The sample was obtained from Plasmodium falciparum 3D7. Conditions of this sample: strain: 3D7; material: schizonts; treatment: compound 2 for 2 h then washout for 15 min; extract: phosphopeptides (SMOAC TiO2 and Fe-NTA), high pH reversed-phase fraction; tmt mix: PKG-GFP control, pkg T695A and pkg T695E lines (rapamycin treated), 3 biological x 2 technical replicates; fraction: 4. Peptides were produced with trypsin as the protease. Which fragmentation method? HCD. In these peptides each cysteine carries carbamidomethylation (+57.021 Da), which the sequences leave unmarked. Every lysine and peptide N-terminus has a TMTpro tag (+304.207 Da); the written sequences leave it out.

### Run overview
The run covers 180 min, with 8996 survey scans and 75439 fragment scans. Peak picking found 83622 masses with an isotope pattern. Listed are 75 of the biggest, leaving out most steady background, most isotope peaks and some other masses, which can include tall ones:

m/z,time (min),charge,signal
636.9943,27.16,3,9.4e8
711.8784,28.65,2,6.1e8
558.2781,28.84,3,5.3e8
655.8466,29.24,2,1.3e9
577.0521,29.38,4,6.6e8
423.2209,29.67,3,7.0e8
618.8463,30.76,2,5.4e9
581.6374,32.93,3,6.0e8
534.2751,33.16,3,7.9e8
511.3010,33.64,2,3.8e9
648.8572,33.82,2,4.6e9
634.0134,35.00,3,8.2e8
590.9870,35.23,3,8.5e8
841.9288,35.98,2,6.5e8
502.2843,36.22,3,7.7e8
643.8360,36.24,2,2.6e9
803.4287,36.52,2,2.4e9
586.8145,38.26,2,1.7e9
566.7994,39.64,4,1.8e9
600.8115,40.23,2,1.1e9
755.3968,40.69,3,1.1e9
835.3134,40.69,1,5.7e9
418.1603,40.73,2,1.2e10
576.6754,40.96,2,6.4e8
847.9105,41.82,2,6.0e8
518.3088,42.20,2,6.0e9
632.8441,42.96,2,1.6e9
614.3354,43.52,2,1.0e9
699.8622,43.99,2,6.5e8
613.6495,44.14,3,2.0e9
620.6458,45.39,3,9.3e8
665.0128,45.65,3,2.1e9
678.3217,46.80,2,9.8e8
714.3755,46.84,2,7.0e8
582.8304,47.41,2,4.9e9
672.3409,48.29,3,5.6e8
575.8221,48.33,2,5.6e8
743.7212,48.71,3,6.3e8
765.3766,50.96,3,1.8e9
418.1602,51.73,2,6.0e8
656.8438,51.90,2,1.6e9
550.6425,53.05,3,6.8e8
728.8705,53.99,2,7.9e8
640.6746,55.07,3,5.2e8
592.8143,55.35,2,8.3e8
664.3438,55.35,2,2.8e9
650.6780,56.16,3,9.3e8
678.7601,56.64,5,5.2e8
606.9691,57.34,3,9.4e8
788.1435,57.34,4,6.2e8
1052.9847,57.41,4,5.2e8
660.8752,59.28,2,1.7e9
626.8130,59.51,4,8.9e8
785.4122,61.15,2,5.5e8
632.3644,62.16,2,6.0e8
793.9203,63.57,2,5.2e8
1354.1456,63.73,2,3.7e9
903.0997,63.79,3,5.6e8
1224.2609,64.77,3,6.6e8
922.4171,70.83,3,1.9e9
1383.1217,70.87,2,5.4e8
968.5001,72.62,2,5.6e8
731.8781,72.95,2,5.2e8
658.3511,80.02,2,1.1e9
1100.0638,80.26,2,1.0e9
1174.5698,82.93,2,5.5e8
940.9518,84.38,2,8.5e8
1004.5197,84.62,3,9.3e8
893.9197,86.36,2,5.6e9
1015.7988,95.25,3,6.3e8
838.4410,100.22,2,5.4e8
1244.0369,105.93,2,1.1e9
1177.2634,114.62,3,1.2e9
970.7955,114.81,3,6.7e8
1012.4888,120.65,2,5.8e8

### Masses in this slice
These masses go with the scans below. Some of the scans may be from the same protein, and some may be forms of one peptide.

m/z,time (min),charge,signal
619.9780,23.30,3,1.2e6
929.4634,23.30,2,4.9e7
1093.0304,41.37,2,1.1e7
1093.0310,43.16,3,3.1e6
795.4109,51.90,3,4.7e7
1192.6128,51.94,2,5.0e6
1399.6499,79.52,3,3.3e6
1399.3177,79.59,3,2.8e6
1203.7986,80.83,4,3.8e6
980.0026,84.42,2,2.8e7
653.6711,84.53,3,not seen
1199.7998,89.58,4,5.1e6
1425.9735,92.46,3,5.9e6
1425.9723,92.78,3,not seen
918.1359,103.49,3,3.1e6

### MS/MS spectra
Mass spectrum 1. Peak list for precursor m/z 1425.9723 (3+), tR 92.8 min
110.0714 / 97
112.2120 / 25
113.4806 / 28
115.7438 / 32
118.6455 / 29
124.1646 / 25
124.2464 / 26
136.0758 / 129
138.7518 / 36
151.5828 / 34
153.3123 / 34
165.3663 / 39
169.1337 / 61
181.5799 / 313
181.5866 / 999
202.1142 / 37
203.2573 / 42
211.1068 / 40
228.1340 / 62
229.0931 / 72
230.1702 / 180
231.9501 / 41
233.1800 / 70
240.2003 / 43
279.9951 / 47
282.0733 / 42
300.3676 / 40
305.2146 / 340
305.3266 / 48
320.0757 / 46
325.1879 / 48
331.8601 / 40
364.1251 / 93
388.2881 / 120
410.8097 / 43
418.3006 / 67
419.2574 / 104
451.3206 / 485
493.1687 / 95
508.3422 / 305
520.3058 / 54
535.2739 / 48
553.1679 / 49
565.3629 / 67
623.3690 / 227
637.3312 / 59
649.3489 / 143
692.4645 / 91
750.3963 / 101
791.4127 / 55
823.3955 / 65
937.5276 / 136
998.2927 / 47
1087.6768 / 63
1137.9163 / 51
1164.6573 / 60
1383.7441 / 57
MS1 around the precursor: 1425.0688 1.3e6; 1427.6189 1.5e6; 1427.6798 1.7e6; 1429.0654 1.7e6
Fragment assignments: [(451.32, "y1"), (508.34, "y2"), (623.37, "y3"), (937.53, "y6"), (1164.66, "y8"), (419.26, "b1"), (520.31, "b2"), (649.35, "b3"), (750.40, "b4"), (136.08, "imm Y"), (305.21, "intact tag")]
Rank 1: NTETSSNNNDT[+79.9663]PSNNNDTSSYNNIENISNIDGK, 0.35 / NTETSS[+79.9663]NNNDTPSNNNDTSSYNNIENISNIDGK, 0.10 / NTETS[+79.9663]SNNNDTPSNNNDTSSYNNIENISNIDGK, 0.10 / NTETSSNNNDTPSNNNDTSS[+79.9663]YNNIENISNIDGK, 0.10
From: Acyl-CoA-binding protein, putative (PF3D7_1119000, Q8IIH7), if the peptide is right

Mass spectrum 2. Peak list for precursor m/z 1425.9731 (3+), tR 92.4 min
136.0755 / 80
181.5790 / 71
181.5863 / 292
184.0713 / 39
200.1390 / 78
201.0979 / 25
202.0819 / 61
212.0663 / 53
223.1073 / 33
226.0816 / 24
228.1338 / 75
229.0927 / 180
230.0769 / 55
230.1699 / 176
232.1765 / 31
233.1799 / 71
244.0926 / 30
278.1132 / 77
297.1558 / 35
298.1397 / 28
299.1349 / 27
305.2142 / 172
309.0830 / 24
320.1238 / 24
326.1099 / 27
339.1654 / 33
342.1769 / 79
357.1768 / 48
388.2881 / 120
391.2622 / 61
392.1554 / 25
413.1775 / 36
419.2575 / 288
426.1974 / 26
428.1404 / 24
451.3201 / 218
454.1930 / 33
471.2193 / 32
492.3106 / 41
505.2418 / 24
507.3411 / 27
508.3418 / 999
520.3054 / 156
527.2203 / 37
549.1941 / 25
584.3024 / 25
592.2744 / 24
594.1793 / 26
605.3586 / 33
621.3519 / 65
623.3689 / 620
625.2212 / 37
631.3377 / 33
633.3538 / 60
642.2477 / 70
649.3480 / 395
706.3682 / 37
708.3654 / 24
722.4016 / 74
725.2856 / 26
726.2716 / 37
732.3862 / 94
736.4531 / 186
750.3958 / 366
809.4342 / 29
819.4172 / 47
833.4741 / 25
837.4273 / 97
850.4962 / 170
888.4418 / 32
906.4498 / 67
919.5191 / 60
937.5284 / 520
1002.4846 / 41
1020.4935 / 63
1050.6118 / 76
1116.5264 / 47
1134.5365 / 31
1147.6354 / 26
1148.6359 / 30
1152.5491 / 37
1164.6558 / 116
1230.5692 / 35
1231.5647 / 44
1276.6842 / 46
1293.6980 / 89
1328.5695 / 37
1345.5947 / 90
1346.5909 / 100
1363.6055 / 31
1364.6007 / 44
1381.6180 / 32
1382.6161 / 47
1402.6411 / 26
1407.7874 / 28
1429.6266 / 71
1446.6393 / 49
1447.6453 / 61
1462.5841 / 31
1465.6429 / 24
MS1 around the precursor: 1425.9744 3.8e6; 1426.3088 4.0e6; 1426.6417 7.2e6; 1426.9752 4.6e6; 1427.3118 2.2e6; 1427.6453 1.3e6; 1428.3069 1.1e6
Fragment assignments: [(451.32, "y1"), (508.34, "y2"), (623.37, "y3"), (736.45, "y4"), (850.50, "y5"), (937.53, "y6"), (1050.61, "y7"), (1164.66, "y8"), (1293.70, "y9"), (419.26, "b1"), (520.31, "b2"), (649.35, "b3"), (750.40, "b4"), (837.43, "b5"), (1152.55, "b8"), (1381.62, "b10"), (605.36, "y3-H2O"), (833.47, "y5-NH3"), (919.52, "y6-H2O"), (1147.64, "y8-NH3"), (631.34, "b3-H2O"), (732.39, "b4-H2O"), (819.42, "b5-H2O"), (906.45, "b6-H2O"), (1020.49, "b7-H2O"), (1134.54, "b8-H2O"), (1363.61, "b10-H2O"), (1364.60, "b10-NH3"), (391.26, "a1"), (492.31, "a2"), (621.35, "a3"), (722.40, "a4"), (809.43, "a5"), (184.07, "int(SN-H2O)"), (200.14, "int(NI-CO)"), (201.10, "int(NN-CO)"), (202.08, "int(SN)"), (226.08, "int(EN-H2O)"), (228.13, "int(NI)"), (229.09, "int(NN)"), (230.08, "int(ND)"), (244.09, "int(EN)"), (278.11, "int(YN)"), (299.13, "int(PSN)"), (339.17, "int(NIE-H2O)"), (342.18, "int(NNI)"), (357.18, "int(NIE)"), (392.16, "int(YNN)"), (413.18, "int(PSNN)"), (471.22, "int(NNIE)"), (505.24, "int(YNNI)"), (527.22, "int(PSNNN)"), (642.25, "int(PSNNND)"), (136.08, "imm Y"), (305.21, "intact tag"), (1148.64, "y8-NH3 isotope"), (1382.62, "b10 isotope")]
Rank 1: NTETSSNNNDT[+79.9663]PSNNNDTSSYNNIENISNIDGK, 0.45 / NTETSSNNNDTPS[+79.9663]NNNDTSSYNNIENISNIDGK, 0.25 / NTETSSNNNDTPSNNNDTSS[+79.9663]YNNIENISNIDGK, 0.10 / NTETSSNNNDTPSNNNDTS[+79.9663]SYNNIENISNIDGK, 0.10
From: Acyl-CoA-binding protein, putative (PF3D7_1119000, Q8IIH7)

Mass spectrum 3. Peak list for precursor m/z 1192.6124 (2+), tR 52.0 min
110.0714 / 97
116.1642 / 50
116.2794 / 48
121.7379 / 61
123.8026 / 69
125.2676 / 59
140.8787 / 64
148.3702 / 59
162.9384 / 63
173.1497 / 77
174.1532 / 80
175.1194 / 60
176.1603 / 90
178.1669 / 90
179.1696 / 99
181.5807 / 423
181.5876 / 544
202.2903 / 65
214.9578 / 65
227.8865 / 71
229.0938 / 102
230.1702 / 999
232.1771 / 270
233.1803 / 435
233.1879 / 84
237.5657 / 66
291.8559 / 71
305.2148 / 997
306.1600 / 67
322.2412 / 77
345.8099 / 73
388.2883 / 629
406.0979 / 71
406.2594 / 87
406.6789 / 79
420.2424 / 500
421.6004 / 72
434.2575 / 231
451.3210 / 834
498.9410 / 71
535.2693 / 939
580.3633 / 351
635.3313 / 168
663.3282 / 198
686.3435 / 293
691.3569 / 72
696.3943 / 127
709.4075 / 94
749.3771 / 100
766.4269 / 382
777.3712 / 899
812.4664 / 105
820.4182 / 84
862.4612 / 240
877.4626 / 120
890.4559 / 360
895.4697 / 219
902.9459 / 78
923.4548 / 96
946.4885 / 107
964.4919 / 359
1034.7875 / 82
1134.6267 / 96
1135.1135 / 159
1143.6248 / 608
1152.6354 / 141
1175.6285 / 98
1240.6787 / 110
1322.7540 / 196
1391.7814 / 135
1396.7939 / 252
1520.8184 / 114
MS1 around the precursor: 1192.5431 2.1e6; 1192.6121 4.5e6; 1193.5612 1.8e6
Fragment assignments: [(451.32, "y1"), (580.36, "y2"), (709.41, "y3"), (766.43, "y4"), (895.47, "y5"), (420.24, "b1"), (535.27, "b2"), (663.33, "b3"), (777.37, "b4"), (890.46, "b5"), (1322.75, "b6"), (877.46, "y5-H2O"), (964.49, "y6-H3PO4"), (1396.79, "y7-H3PO4"), (812.47, "y9-H3PO4 2+"), (1391.78, "b7-H3PO4"), (696.39, "b7-H3PO4 2+"), (1520.82, "b8-H3PO4"), (635.33, "a3"), (749.38, "a4"), (862.46, "a5"), (1143.62, "p-H3PO4 2+"), (305.21, "intact tag")]
Rank 1: DDQNLKS[+79.9663]EGEEK, 0.99
From: CLP1 P-loop domain-containing protein, putative (PF3D7_0303100, O77314)

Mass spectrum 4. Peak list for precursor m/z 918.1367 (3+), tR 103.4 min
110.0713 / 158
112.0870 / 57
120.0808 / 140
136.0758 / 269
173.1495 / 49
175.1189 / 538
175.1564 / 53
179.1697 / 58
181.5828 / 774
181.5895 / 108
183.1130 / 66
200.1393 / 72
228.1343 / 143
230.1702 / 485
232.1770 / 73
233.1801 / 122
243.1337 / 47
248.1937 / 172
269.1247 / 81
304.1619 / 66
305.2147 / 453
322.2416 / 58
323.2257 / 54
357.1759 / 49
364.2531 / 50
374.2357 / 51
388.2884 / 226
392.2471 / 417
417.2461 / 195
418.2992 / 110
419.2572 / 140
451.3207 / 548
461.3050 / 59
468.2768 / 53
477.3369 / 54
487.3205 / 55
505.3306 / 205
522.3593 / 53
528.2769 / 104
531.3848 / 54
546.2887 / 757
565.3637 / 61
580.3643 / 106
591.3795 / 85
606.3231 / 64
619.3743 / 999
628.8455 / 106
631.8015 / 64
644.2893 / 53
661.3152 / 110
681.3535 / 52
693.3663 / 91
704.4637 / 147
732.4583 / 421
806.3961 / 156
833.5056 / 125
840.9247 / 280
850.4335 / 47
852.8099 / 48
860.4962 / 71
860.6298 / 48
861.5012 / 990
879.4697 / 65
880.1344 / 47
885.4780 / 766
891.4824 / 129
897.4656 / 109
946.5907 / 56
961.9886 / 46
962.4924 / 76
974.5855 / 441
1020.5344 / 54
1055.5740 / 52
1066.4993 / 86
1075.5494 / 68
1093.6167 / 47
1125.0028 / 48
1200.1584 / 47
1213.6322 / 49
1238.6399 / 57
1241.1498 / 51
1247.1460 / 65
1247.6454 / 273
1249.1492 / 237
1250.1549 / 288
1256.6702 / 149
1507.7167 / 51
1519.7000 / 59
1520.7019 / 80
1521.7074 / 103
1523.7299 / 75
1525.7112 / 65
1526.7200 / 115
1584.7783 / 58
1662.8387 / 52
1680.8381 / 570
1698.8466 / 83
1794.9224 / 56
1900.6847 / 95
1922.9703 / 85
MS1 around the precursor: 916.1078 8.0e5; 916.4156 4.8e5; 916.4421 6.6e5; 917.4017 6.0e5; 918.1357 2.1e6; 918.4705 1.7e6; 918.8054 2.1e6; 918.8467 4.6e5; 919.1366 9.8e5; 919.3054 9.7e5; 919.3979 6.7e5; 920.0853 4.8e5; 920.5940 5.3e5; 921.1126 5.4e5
Fragment assignments: [(175.12, "y1"), (304.16, "y2"), (417.25, "y3"), (546.29, "y4"), (661.32, "y5"), (1093.62, "y6"), (628.85, "y7 2+"), (693.37, "y8 2+"), (392.25, "b1"), (505.33, "b2"), (619.37, "b3"), (732.46, "b4"), (861.50, "b5"), (974.59, "b6"), (1238.64, "b8"), (528.28, "y4-H2O"), (644.29, "y5-NH3"), (1680.84, "y11-H3PO4"), (840.92, "y11-H3PO4 2+"), (897.47, "y12-H3PO4 2+"), (1922.97, "y13-H3PO4"), (961.99, "y13-H3PO4 2+"), (1075.55, "y15-H3PO4 2+"), (487.32, "b2-H2O"), (364.25, "a1"), (477.34, "a2"), (591.38, "a3"), (704.46, "a4"), (833.51, "a5"), (946.59, "a6"), (885.48, "p-H3PO4 3+"), (200.14, "int(LN-CO)"), (228.13, "int(LN)"), (243.13, "int(IE)"), (357.18, "int(NIE)"), (112.09, "imm R-NH3"), (136.08, "imm Y"), (305.21, "intact tag"), (962.49, "y13-H3PO4 2+ isotope")]
Rank 1: SLNIELPS[+79.9663]EEYKDELER, 0.99
From: RNA cytidine acetyltransferase (PF3D7_1020700, Q8IJJ5)

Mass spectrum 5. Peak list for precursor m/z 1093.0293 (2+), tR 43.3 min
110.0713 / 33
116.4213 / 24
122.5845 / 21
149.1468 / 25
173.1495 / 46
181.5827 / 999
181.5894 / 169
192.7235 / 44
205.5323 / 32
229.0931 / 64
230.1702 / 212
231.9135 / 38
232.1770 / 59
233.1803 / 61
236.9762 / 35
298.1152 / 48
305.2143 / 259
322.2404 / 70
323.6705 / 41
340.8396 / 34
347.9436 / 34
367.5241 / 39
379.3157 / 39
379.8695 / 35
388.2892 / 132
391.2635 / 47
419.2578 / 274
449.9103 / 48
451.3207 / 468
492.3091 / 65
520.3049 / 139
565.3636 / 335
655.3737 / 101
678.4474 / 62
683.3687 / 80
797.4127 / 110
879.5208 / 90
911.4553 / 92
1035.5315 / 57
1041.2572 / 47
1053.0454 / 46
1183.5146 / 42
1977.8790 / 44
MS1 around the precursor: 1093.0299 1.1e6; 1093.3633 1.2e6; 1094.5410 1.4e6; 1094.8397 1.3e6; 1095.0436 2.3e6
Fragment assignments: [(451.32, "y1"), (565.36, "y2"), (678.45, "y3"), (879.52, "y5"), (419.26, "b1"), (520.30, "b2"), (683.37, "b3"), (797.41, "b4"), (911.46, "b5"), (391.26, "a1"), (492.31, "a2"), (655.37, "a3"), (305.21, "intact tag")]
Rank 1: NTYNNS[+79.9663]NNSNINK, 0.95
From: Nuclear protein localization protein 4, putative (PF3D7_0507700, Q8I426)

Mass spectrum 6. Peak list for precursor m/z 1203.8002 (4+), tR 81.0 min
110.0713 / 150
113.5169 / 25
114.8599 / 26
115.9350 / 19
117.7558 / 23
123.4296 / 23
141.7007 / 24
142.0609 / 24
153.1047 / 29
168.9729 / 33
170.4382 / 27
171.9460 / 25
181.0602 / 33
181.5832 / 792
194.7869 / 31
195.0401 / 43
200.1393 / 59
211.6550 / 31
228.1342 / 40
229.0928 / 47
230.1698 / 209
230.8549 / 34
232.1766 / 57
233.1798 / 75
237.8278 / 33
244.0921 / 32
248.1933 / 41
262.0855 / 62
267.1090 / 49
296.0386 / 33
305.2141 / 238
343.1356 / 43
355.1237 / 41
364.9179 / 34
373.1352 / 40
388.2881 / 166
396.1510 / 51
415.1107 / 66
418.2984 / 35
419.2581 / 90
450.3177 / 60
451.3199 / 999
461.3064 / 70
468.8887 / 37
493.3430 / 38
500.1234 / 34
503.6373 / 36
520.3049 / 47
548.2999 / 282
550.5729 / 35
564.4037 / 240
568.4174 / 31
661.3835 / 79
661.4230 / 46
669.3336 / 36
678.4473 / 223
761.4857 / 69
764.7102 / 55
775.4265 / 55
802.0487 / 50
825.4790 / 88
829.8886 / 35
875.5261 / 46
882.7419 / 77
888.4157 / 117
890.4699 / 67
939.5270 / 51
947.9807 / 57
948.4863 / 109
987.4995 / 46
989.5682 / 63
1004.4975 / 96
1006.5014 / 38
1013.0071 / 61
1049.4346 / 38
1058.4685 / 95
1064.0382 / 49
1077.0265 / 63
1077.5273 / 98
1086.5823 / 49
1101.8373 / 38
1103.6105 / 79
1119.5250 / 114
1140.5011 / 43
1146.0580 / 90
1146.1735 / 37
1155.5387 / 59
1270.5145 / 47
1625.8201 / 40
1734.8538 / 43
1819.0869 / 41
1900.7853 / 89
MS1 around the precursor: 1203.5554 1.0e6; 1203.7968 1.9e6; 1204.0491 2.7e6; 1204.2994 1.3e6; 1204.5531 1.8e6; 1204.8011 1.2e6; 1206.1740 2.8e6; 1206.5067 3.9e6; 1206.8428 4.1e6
Fragment assignments: [(451.32, "y1"), (564.40, "y2"), (678.45, "y3"), (825.48, "y4"), (939.53, "y5"), (419.26, "b1"), (548.30, "b2"), (661.38, "b3"), (775.43, "b4"), (1004.50, "b6"), (1119.53, "b7"), (890.47, "b10 2+"), (947.98, "b11 2+"), (1077.03, "b13 2+"), (661.42, "y3-NH3"), (761.49, "y4-CH4SO"), (875.53, "y5-CH4SO"), (989.57, "y6-CH4SO"), (1103.61, "y7-CH4SO"), (520.30, "a2"), (343.14, "int(NNN)"), (355.12, "int(EQD-H2O)"), (373.14, "int(EQD)"), (396.15, "int(EEH)"), (110.07, "imm H"), (305.21, "intact tag"), (948.49, "b11 2+ isotope"), (1077.53, "b13 2+ isotope")]
Rank 1: NEINNDDIKDDEEHEQDIDS[+79.9663]DDMNINNNM[+15.9949]NIK, 0.85
From: Zinc finger protein, putative (PF3D7_0930400.1, Q8I2L0)

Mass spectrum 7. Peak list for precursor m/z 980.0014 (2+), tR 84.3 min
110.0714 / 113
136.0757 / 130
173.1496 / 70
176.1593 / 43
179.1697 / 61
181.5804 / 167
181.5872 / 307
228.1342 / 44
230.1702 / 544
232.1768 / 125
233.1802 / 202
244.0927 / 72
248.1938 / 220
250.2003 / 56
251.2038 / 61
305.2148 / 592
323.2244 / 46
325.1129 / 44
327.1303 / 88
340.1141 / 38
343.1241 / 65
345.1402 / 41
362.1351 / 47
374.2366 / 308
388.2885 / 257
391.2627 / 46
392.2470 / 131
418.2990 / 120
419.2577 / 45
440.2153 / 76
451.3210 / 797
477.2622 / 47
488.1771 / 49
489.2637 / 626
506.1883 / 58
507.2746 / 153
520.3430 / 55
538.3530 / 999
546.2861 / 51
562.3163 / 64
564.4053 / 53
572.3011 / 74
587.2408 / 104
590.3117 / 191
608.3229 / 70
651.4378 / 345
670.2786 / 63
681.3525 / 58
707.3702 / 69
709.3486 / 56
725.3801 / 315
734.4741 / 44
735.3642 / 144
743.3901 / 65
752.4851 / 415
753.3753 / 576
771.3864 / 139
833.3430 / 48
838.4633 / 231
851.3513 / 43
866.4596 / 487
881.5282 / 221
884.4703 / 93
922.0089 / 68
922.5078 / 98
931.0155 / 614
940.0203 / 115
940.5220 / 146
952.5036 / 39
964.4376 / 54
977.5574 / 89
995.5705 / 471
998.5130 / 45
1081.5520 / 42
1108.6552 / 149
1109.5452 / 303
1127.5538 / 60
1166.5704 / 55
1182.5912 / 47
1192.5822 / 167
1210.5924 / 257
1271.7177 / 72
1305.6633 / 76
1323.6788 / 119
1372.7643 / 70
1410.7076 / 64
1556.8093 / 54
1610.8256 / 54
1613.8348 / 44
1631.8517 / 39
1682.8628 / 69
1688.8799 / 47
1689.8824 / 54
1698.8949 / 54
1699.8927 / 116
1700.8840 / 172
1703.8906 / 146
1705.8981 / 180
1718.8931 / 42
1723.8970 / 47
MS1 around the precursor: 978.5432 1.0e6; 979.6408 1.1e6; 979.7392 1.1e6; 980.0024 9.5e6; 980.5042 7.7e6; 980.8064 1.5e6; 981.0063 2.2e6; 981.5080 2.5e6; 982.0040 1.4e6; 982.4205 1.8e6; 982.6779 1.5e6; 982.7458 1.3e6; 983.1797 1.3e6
Fragment assignments: [(451.32, "y1"), (538.35, "y2"), (651.44, "y3"), (752.49, "y4"), (881.53, "y5"), (995.57, "y6"), (1108.66, "y7"), (1271.72, "y8"), (1372.76, "y9"), (587.24, "b2"), (851.35, "b4"), (964.44, "b5"), (520.34, "y2-H2O"), (734.47, "y4-H2O"), (977.56, "y6-H2O"), (489.26, "b2-H3PO4"), (590.31, "b3-H3PO4"), (670.28, "b3-H2O"), (753.38, "b4-H3PO4"), (833.34, "b4-H2O"), (866.46, "b5-H3PO4"), (1109.55, "b7-H3PO4"), (1210.59, "b8-H3PO4"), (1323.68, "b9-H3PO4"), (1410.71, "b10-H3PO4"), (931.02, "p-H3PO4 2+"), (228.13, "int(IN)"), (244.09, "int(NE)"), (327.13, "int(NET-H2O)"), (345.14, "int(NET)"), (136.08, "imm Y"), (305.21, "intact tag")]
Rank 1: S[+79.9663]DTYINETISK, 0.95 / SDT[+79.9663]YINETISK, 0.05
From: CLP1 P-loop domain-containing protein, putative (PF3D7_0303100, O77314)

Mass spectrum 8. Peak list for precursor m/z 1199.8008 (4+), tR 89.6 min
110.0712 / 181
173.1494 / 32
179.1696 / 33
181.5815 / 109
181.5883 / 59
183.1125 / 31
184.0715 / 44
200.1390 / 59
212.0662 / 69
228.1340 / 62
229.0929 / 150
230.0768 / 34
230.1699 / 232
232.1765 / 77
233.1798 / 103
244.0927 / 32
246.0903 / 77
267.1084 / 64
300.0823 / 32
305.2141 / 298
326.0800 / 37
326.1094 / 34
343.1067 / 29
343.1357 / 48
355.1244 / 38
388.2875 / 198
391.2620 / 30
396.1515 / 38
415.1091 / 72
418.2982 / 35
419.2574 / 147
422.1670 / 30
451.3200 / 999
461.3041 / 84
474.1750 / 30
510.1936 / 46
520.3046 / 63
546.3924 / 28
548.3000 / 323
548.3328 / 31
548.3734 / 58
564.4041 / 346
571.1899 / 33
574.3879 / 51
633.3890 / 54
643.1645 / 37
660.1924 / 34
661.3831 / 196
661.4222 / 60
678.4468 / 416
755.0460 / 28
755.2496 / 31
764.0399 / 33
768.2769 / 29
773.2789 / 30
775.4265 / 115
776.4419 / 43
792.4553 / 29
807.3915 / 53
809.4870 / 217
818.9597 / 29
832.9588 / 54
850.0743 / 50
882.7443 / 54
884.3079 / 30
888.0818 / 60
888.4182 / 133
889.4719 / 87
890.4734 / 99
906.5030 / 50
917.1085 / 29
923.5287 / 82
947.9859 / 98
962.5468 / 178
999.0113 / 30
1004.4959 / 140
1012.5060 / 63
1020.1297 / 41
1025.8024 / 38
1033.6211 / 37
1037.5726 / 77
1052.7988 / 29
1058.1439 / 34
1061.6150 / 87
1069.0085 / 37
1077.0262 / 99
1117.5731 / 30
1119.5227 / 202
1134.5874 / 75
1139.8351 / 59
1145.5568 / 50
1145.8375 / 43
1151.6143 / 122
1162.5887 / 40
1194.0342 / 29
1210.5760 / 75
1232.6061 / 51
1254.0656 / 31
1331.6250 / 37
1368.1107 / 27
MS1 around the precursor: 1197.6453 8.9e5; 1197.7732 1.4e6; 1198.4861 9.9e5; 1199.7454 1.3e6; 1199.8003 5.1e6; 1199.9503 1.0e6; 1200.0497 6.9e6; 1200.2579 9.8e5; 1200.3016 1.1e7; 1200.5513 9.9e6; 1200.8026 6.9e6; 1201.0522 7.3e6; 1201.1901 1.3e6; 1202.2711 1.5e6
Against scan 6, this peptide measures about 16.00 Da lighter. Shared peaks include scan 6's b6, b7, b10 2+, b11 2+, b13 2+, y1, y2 and y3. Shifted by that mass: scan 6's y4 to 809.49, y5 to 923.53.
Fragment assignments: [(451.32, "y1"), (564.40, "y2"), (678.45, "y3"), (809.49, "y4"), (923.53, "y5"), (1037.57, "y6"), (1151.61, "y7"), (419.26, "b1"), (548.30, "b2"), (661.38, "b3"), (775.43, "b4"), (889.47, "b5"), (1004.50, "b6"), (1119.52, "b7"), (1232.61, "b8"), (832.96, "b9 2+"), (890.47, "b10 2+"), (947.99, "b11 2+"), (1012.51, "b12 2+"), (1077.03, "b13 2+"), (1145.56, "b14 2+"), (764.04, "b14 3+"), (1331.63, "b17 2+"), (888.08, "b17 3+"), (546.39, "y2-H2O"), (661.42, "y3-NH3"), (792.46, "y4-NH3"), (906.50, "y5-NH3"), (1134.59, "y7-NH3"), (391.26, "a1"), (520.30, "a2"), (633.39, "a3"), (200.14, "int(IN-CO)"), (228.13, "int(IN)"), (229.09, "int(NN)"), (230.08, "int(ND)"), (244.09, "int(QD)"), (246.09, "int(MN)"), (267.11, "int(EH)"), (343.14, "int(NNN)"), (396.15, "int(EEH)"), (474.18, "int(NNNM)"), (510.19, "int(HEQD)"), (548.33, "int(KD)"), (776.44, "int(DDIK)"), (110.07, "imm H"), (305.21, "intact tag"), (888.42, "b17 3+ isotope")]
Rank 1: NEINNDDIKDDEEHEQDIDS[+79.9663]DDMNINNNMNIK, 0.99
From: Zinc finger protein, putative (PF3D7_0930400.1, Q8I2L0)

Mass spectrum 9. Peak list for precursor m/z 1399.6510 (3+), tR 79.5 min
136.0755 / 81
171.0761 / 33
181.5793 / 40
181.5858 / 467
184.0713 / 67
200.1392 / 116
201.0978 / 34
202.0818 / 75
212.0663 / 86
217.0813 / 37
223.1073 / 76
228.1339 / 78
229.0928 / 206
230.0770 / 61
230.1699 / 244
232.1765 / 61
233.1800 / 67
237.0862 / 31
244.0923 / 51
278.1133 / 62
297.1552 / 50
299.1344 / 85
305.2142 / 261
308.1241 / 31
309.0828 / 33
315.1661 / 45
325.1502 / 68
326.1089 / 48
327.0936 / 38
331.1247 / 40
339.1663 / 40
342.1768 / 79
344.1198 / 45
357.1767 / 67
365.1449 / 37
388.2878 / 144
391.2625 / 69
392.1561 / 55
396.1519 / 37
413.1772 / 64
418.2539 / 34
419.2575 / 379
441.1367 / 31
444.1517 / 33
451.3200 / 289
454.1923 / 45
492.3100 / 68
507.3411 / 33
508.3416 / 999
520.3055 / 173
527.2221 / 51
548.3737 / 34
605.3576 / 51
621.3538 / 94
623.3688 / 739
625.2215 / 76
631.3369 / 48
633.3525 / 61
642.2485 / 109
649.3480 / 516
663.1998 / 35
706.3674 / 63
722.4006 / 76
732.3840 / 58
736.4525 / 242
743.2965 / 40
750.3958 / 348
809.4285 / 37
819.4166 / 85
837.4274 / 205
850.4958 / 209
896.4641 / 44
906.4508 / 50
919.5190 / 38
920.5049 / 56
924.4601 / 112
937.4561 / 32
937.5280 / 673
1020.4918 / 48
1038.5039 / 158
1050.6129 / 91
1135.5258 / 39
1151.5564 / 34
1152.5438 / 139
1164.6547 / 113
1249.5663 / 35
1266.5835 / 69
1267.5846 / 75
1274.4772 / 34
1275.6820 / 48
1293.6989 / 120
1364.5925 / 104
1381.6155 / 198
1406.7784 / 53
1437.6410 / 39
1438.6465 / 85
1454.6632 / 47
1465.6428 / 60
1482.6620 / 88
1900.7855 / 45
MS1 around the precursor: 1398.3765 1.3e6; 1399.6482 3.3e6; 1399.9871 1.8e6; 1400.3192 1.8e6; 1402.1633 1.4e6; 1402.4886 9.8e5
Fragment assignments: [(451.32, "y1"), (508.34, "y2"), (623.37, "y3"), (736.45, "y4"), (850.50, "y5"), (937.53, "y6"), (1050.61, "y7"), (1164.65, "y8"), (1293.70, "y9"), (1406.78, "y10"), (1151.56, "y18 2+"), (419.26, "b1"), (520.31, "b2"), (649.35, "b3"), (750.40, "b4"), (837.43, "b5"), (924.46, "b6"), (1038.50, "b7"), (1152.54, "b8"), (1266.58, "b9"), (1381.62, "b10"), (1482.66, "b11"), (605.36, "y3-H2O"), (919.52, "y6-H2O"), (920.50, "y6-NH3"), (1275.68, "y9-H2O"), (809.43, "y12-NH3 2+"), (631.34, "b3-H2O"), (732.38, "b4-H2O"), (819.42, "b5-H2O"), (906.45, "b6-H2O"), (1020.49, "b7-H2O"), (1135.53, "b8-NH3"), (1249.57, "b9-NH3"), (1364.59, "b10-NH3"), (1465.64, "b11-NH3"), (391.26, "a1"), (492.31, "a2"), (621.35, "a3"), (722.40, "a4"), (896.46, "a6"), (1454.66, "a11"), (184.07, "int(SN-H2O)"), (200.14, "int(NI-CO)"), (201.10, "int(NN-CO)"), (202.08, "int(SN)"), (217.08, "int(DT)"), (228.13, "int(NI)"), (229.09, "int(NN)"), (230.08, "int(ND)"), (244.09, "int(EN)"), (278.11, "int(YN)"), (297.16, "int(NIS-H2O)"), (299.13, "int(PSN)"), (315.17, "int(NIS)"), (331.12, "int(NDT)"), (339.17, "int(NIE-H2O)"), (342.18, "int(NNI)"), (344.12, "int(NND)"), (357.18, "int(NIE)"), (365.14, "int(SYN)"), (392.16, "int(YNN)"), (413.18, "int(PSNN)"), (527.22, "int(PSNNN)"), (642.25, "int(PSNNND)"), (136.08, "imm Y"), (305.21, "intact tag"), (1267.58, "b9 isotope")]
Rank 1: NTETSSNNNDTPSNNNDTSSYNNIENISNIDGK as its M+1 isotope, 0.75 / NTETSSNNNDTPSNN[+0.9840]NDTSSYNNIENISNIDGK, 0.05 / NTETSSNNNDTPSN[+0.9840]NNDTSSYNNIENISNIDGK, 0.05
From: Acyl-CoA-binding protein, putative (PF3D7_1119000, Q8IIH7)

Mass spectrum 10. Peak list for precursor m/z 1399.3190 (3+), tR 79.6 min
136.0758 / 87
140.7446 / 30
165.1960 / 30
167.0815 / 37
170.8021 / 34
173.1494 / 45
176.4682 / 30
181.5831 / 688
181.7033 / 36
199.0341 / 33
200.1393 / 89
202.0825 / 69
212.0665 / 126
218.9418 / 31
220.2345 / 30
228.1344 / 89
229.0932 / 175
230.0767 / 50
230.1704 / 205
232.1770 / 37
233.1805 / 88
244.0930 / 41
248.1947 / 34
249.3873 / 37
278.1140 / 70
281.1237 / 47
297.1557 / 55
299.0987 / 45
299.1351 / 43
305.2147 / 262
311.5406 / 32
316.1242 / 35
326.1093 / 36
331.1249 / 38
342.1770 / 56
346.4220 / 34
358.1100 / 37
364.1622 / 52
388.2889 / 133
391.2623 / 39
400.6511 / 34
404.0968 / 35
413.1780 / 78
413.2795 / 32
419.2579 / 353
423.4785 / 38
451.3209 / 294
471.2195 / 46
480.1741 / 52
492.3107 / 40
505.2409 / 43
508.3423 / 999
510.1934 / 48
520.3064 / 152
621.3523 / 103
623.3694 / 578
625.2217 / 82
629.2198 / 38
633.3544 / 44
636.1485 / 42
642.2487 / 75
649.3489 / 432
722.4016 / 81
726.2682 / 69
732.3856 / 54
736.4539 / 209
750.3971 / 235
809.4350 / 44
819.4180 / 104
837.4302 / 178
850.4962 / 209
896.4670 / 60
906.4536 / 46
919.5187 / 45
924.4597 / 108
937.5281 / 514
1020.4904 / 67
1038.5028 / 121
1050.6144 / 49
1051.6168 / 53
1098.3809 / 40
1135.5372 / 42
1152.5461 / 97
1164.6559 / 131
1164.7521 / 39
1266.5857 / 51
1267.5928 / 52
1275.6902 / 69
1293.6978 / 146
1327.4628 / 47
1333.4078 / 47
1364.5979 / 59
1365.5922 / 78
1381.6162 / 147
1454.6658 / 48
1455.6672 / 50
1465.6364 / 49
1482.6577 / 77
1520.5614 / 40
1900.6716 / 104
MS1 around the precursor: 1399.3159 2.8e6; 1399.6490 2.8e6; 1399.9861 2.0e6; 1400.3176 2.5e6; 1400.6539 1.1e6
Fragment assignments: [(451.32, "y1"), (508.34, "y2"), (623.37, "y3"), (736.45, "y4"), (850.50, "y5"), (937.53, "y6"), (1050.61, "y7"), (1164.66, "y8"), (1293.70, "y9"), (419.26, "b1"), (520.31, "b2"), (649.35, "b3"), (750.40, "b4"), (837.43, "b5"), (924.46, "b6"), (1038.50, "b7"), (1152.55, "b8"), (1266.59, "b9"), (1381.62, "b10"), (1482.66, "b11"), (919.52, "y6-H2O"), (1275.69, "y9-H2O"), (732.39, "b4-H2O"), (819.42, "b5-H2O"), (906.45, "b6-H2O"), (1020.49, "b7-H2O"), (1364.60, "b10-NH3"), (1465.64, "b11-NH3"), (391.26, "a1"), (492.31, "a2"), (621.35, "a3"), (722.40, "a4"), (809.44, "a5"), (896.47, "a6"), (1454.67, "a11"), (200.14, "int(NI-CO)"), (202.08, "int(SN)"), (228.13, "int(NI)"), (229.09, "int(NN)"), (230.08, "int(ND)"), (244.09, "int(EN)"), (278.11, "int(YN)"), (281.12, "int(PSN-H2O)"), (299.14, "int(PSN)"), (316.12, "int(SNN)"), (331.12, "int(NDT)"), (342.18, "int(NNI)"), (413.18, "int(PSNN)"), (471.22, "int(NNIE)"), (505.24, "int(YNNI)"), (642.25, "int(PSNNND)"), (136.08, "imm Y"), (305.21, "intact tag"), (1051.62, "y7 isotope"), (1267.59, "b9 isotope"), (1365.59, "b10-NH3 isotope"), (1455.67, "a11 isotope")]
Rank 1: NTETSSNNNDTPSNNNDTSSYNNIENISNIDGK, 0.99
From: Acyl-CoA-binding protein, putative (PF3D7_1119000, Q8IIH7)

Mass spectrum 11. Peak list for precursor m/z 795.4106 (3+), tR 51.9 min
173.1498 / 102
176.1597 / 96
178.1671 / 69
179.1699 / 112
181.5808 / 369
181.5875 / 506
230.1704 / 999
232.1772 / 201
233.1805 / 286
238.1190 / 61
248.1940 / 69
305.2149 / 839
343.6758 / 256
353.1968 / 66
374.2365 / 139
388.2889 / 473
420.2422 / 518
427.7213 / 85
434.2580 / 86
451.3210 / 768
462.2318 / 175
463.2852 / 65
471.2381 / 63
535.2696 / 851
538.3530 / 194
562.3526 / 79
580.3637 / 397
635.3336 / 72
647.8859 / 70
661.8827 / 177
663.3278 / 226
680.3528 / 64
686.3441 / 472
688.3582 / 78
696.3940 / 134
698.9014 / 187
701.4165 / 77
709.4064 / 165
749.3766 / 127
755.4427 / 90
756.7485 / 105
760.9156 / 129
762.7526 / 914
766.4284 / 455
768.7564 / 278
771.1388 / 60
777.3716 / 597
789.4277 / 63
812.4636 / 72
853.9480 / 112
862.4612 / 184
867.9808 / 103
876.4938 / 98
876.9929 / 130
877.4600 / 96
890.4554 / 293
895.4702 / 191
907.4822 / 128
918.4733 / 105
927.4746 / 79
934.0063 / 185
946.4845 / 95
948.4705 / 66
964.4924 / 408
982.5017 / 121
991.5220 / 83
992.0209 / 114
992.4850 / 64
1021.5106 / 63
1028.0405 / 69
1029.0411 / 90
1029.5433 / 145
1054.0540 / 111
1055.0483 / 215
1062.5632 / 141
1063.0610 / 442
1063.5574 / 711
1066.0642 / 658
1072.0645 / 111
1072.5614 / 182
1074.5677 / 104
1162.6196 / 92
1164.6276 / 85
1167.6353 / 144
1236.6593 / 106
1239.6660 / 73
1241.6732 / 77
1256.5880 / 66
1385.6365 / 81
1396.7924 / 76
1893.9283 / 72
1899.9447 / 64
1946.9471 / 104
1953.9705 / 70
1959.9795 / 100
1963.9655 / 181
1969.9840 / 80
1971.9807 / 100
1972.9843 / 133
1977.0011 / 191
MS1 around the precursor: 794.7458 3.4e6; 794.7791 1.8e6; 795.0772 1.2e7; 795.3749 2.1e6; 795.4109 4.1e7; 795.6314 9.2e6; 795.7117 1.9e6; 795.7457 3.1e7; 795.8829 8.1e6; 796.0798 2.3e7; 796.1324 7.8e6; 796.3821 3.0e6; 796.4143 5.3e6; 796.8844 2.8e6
The same neutral mass as scan 3, in a different charge state and at about the same time. Recurring here: that scan's b3, b4, b5, y1, y2, y3, y4 and y5.
Fragment assignments: [(451.32, "y1"), (580.36, "y2"), (709.41, "y3"), (766.43, "y4"), (895.47, "y5"), (420.24, "b1"), (535.27, "b2"), (663.33, "b3"), (777.37, "b4"), (890.46, "b5"), (661.88, "b6 2+"), (562.35, "y2-H2O"), (877.46, "y5-H2O"), (964.49, "y6-H3PO4"), (1396.79, "y7-H3PO4"), (698.90, "y7-H3PO4 2+"), (755.44, "y8-H3PO4 2+"), (812.46, "y9-H3PO4 2+"), (876.49, "y10-H3PO4 2+"), (934.01, "y11-H3PO4 2+"), (696.39, "b7-H3PO4 2+"), (760.92, "b8-H3PO4 2+"), (789.43, "b9-H3PO4 2+"), (853.95, "b10-H3PO4 2+"), (918.47, "b11-H3PO4 2+"), (635.33, "a3"), (749.38, "a4"), (862.46, "a5"), (762.75, "p-H3PO4 3+"), (305.21, "intact tag"), (876.99, "y10-H3PO4 2+ isotope")]
Rank 1: DDQNLKS[+79.9663]EGEEK, 0.99
From: CLP1 P-loop domain-containing protein, putative (PF3D7_0303100, O77314)

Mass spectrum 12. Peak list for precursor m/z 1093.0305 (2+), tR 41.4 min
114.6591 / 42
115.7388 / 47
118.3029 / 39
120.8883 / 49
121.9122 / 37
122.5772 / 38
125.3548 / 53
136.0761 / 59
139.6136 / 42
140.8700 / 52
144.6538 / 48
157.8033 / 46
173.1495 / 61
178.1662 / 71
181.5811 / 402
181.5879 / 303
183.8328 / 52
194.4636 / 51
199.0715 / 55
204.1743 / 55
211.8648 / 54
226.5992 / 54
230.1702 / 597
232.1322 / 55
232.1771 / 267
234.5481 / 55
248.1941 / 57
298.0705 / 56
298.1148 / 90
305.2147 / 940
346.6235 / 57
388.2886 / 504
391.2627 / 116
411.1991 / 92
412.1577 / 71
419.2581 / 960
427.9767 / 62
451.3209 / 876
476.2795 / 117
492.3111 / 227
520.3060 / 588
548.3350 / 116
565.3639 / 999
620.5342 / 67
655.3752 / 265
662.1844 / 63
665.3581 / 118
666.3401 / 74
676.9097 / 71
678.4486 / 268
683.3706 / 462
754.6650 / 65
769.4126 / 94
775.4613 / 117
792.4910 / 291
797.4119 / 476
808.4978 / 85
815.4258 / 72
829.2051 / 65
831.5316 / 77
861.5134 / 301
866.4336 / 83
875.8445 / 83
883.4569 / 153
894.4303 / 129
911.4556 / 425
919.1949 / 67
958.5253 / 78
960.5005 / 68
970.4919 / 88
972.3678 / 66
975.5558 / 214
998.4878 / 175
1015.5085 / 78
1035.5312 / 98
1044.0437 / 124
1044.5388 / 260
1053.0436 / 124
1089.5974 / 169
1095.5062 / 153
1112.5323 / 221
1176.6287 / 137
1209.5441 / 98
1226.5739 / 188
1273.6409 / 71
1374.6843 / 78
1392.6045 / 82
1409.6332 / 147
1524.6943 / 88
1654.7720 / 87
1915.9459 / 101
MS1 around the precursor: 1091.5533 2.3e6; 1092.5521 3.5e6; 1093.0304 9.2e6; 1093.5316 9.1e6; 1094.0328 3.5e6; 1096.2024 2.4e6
The same precursor as scan 5, but 2 min earlier. A modification may sit on another residue here, which would move the fragments between the two sites. The peaks in common include that scan's b1, b2, b3, b4, b5, y1, y2 and y3.
Fragment assignments: [(451.32, "y1"), (565.36, "y2"), (678.45, "y3"), (792.49, "y4"), (419.26, "b1"), (520.31, "b2"), (683.37, "b3"), (797.41, "b4"), (911.46, "b5"), (998.49, "b6"), (1112.53, "b7"), (1226.57, "b8"), (548.34, "y2-NH3"), (775.46, "y4-NH3"), (861.51, "y5-H3PO4"), (975.56, "y6-H3PO4"), (1089.60, "y7-H3PO4"), (1176.63, "y8-H3PO4"), (665.36, "b3-H2O"), (666.34, "b3-NH3"), (894.43, "b5-NH3"), (1095.51, "b7-NH3"), (1209.54, "b8-NH3"), (1409.63, "b10-H3PO4"), (391.26, "a1"), (492.31, "a2"), (655.38, "a3"), (769.41, "a4"), (883.46, "a5"), (970.49, "a6"), (1044.04, "p-H3PO4 2+"), (136.08, "imm Y"), (305.21, "intact tag"), (1044.54, "p-H3PO4 2+ isotope")]
Rank 1: NTYNNSNNS[+79.9663]NINK, 0.99
From: Nuclear protein localization protein 4, putative (PF3D7_0507700, Q8I426)

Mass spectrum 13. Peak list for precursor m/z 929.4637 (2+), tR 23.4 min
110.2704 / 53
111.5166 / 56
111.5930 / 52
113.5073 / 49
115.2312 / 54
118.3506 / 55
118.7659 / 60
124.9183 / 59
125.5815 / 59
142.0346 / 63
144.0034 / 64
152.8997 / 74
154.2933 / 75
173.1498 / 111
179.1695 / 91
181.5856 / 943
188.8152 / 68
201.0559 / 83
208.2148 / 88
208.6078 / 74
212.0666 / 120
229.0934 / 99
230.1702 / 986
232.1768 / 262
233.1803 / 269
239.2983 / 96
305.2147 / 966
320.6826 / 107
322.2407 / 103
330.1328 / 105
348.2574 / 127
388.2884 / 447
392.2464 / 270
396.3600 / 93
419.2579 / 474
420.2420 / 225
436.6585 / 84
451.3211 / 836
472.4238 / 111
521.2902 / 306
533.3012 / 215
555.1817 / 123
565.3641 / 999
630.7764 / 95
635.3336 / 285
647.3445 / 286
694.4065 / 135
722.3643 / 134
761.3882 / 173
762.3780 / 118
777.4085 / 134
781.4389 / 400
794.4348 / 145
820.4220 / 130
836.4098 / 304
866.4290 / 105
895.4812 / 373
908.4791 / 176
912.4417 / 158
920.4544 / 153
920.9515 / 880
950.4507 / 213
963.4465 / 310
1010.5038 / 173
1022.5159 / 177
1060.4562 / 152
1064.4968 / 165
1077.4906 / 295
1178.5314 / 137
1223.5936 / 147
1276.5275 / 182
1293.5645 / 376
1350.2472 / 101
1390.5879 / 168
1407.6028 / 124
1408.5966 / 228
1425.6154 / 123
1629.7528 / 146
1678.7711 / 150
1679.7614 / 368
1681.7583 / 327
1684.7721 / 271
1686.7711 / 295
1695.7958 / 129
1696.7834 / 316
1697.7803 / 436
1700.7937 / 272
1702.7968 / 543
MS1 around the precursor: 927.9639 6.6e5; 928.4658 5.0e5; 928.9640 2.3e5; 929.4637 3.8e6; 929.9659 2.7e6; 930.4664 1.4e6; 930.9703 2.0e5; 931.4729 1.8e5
Fragment assignments: [(451.32, "y1"), (565.36, "y2"), (794.43, "y4"), (908.48, "y5"), (1022.52, "y6"), (1223.59, "y8"), (392.25, "b1"), (521.29, "b2"), (635.33, "b3"), (722.36, "b4"), (836.41, "b5"), (950.45, "b6"), (1064.50, "b7"), (1178.53, "b8"), (1293.56, "b9"), (1407.60, "b10"), (777.41, "y4-NH3"), (1276.53, "b9-NH3"), (1390.59, "b10-NH3"), (920.45, "p-H2O 2+"), (920.95, "p-NH3 2+"), (305.21, "intact tag")]
Rank 1: SENSNNNNDNK, 0.99
From: Nuclear protein localization protein 4, putative (PF3D7_0507700, Q8I426)

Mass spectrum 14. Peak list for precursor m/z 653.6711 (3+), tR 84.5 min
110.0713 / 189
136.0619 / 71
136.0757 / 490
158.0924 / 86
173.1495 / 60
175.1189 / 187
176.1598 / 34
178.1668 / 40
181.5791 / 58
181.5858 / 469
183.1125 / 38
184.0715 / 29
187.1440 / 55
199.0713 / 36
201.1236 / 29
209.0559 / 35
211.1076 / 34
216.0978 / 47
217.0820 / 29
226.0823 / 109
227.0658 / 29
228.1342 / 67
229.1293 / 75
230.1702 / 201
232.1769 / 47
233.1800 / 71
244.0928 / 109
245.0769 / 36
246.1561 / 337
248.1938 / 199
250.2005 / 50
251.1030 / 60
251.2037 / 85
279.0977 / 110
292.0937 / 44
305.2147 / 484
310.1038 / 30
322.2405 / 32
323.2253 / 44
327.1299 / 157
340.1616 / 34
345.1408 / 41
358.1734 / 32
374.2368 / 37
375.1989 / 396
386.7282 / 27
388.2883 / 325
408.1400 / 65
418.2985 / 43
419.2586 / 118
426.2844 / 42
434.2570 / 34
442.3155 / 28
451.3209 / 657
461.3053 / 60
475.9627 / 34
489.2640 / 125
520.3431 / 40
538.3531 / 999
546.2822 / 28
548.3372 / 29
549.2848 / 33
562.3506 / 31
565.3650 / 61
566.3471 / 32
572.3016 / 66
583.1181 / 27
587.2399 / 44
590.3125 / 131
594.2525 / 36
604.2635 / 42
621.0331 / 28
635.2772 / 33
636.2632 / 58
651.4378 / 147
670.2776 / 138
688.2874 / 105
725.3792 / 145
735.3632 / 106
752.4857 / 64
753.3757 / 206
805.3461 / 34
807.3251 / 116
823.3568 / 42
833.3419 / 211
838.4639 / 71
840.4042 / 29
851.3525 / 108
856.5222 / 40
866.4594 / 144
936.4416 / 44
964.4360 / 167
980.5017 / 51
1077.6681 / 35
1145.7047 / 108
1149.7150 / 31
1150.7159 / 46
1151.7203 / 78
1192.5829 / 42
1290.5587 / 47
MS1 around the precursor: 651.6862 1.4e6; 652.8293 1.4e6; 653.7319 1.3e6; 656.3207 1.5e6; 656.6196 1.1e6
Same neutral mass as scan 7, in a different charge state and at about the same time. Shared peaks include that scan's b2, b4, b5, y1, y2, y3 and y4.
Fragment assignments: [(451.32, "y1"), (538.35, "y2"), (651.44, "y3"), (752.49, "y4"), (587.24, "b2"), (688.29, "b3"), (851.35, "b4"), (964.44, "b5"), (520.34, "y2-H2O"), (489.26, "b2-H3PO4"), (590.31, "b3-H3PO4"), (670.28, "b3-H2O"), (753.38, "b4-H3PO4"), (833.34, "b4-H2O"), (866.46, "b5-H3PO4"), (980.50, "b6-H3PO4"), (1290.56, "b8-H2O"), (823.36, "a4"), (936.44, "a5"), (327.13, "int(NET-H2O)"), (345.14, "int(NET)"), (136.08, "imm Y"), (305.21, "intact tag")]
Rank 1: S[+79.9663]DTYINETISK, 0.99
From: CLP1 P-loop domain-containing protein, putative (PF3D7_0303100, O77314)

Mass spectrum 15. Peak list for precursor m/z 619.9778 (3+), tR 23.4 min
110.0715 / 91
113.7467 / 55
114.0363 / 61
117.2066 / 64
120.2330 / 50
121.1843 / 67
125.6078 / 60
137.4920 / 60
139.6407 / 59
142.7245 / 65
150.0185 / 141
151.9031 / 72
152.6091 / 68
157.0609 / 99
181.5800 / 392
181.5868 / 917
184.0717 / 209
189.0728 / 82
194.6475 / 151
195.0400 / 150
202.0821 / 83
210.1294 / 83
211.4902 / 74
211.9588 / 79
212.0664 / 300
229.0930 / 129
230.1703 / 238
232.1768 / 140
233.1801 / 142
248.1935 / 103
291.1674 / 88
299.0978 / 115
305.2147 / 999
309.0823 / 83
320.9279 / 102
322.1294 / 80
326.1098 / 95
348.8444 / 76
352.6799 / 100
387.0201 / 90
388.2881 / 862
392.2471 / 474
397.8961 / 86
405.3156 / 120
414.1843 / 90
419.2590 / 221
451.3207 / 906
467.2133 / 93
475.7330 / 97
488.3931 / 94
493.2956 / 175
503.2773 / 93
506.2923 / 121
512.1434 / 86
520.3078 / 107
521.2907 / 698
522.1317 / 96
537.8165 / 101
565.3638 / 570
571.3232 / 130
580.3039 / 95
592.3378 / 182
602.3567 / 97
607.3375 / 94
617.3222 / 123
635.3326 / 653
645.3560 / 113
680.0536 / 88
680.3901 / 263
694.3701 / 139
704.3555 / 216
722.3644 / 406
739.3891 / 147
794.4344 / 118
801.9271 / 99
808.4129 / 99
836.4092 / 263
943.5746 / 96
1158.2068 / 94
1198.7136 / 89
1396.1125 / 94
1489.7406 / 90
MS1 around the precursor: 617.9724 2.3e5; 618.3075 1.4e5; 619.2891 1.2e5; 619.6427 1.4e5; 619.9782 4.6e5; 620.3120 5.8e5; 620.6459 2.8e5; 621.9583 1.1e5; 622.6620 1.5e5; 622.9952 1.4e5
The same neutral mass as scan 13, at another charge and at about the same time. Recurring here: that scan's b1, b2, b3, b4, b5, y1, y2 and y4.
Fragment assignments: [(451.32, "y1"), (565.36, "y2"), (680.39, "y3"), (794.43, "y4"), (392.25, "b1"), (521.29, "b2"), (635.33, "b3"), (722.36, "b4"), (836.41, "b5"), (503.28, "b2-H2O"), (617.32, "b3-H2O"), (704.36, "b4-H2O"), (493.30, "a2"), (607.34, "a3"), (694.37, "a4"), (808.41, "a5"), (305.21, "intact tag")]
Rank 1: SENSNNNNDNK, 0.99
From: Nuclear protein localization protein 4, putative (PF3D7_0507700, Q8I426)

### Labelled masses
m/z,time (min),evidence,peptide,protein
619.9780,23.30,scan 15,SENSNNNNDNK,"Nuclear protein localization protein 4, putative (Q8I426)"
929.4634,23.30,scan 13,SENSNNNNDNK,"Nuclear protein localization protein 4, putative (Q8I426)"
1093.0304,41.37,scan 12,NTYNNSNNS[+79.9663]NINK,"Nuclear protein localization protein 4, putative (Q8I426)"
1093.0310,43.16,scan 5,NTYNNS[+79.9663]NNSNINK,"Nuclear protein localization protein 4, putative (Q8I426)"
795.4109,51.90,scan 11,DDQNLKS[+79.9663]EGEEK,"CLP1 P-loop domain-containing protein, putative (O77314)"
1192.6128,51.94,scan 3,DDQNLKS[+79.9663]EGEEK,"CLP1 P-loop domain-containing protein, putative (O77314)"
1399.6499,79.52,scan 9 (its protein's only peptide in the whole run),NTETSSNNNDTPSNNNDTSSYNNIENISNIDGK as its M+1 isotope (uncertain),"Acyl-CoA-binding protein, putative (Q8IIH7) (rests on one peptide)"
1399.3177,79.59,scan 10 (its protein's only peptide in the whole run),NTETSSNNNDTPSNNNDTSSYNNIENISNIDGK,"Acyl-CoA-binding protein, putative (Q8IIH7) (rests on one peptide)"
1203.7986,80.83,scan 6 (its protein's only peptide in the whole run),NEINNDDIKDDEEHEQDIDS[+79.9663]DDMNINNNM[+15.9949]NIK,"Zinc finger protein, putative (Q8I2L0) (rests on one peptide)"
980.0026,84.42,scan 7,S[+79.9663]DTYINETISK (site uncertain),"CLP1 P-loop domain-containing protein, putative (O77314)"
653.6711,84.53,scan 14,S[+79.9663]DTYINETISK,"CLP1 P-loop domain-containing protein, putative (O77314)"
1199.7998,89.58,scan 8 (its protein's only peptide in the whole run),NEINNDDIKDDEEHEQDIDS[+79.9663]DDMNINNNMNIK,"Zinc finger protein, putative (Q8I2L0) (rests on one peptide)"
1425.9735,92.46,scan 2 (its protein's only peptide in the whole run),NTETSSNNNDT[+79.9663]PSNNNDTSSYNNIENISNIDGK (site uncertain),"Acyl-CoA-binding protein, putative (Q8IIH7) (rests on one peptide)"
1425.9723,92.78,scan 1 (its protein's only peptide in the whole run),NTETSSNNNDT[+79.9663]PSNNNDTSSYNNIENISNIDGK (only a guess),"Acyl-CoA-binding protein, putative (Q8IIH7), if the peptide is right (rests on one peptide)"
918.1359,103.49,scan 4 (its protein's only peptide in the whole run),SLNIELPS[+79.9663]EEYKDELER,RNA cytidine acetyltransferase (Q8IJJ5) (rests on one peptide)

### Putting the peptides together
- Scans 3, 7, 11 and 14: 2 peptides of CLP1 P-loop domain-containing protein, putative (PF3D7_0303100, O77314). These scans cover residues 400-410 and 1113-1124 of its 1441 residues.
- Scans 5, 12, 13 and 15: 2 peptides of Nuclear protein localization protein 4, putative (PF3D7_0507700, Q8I426). These scans cover residues 141-153 and 160-170 of its 531 residues.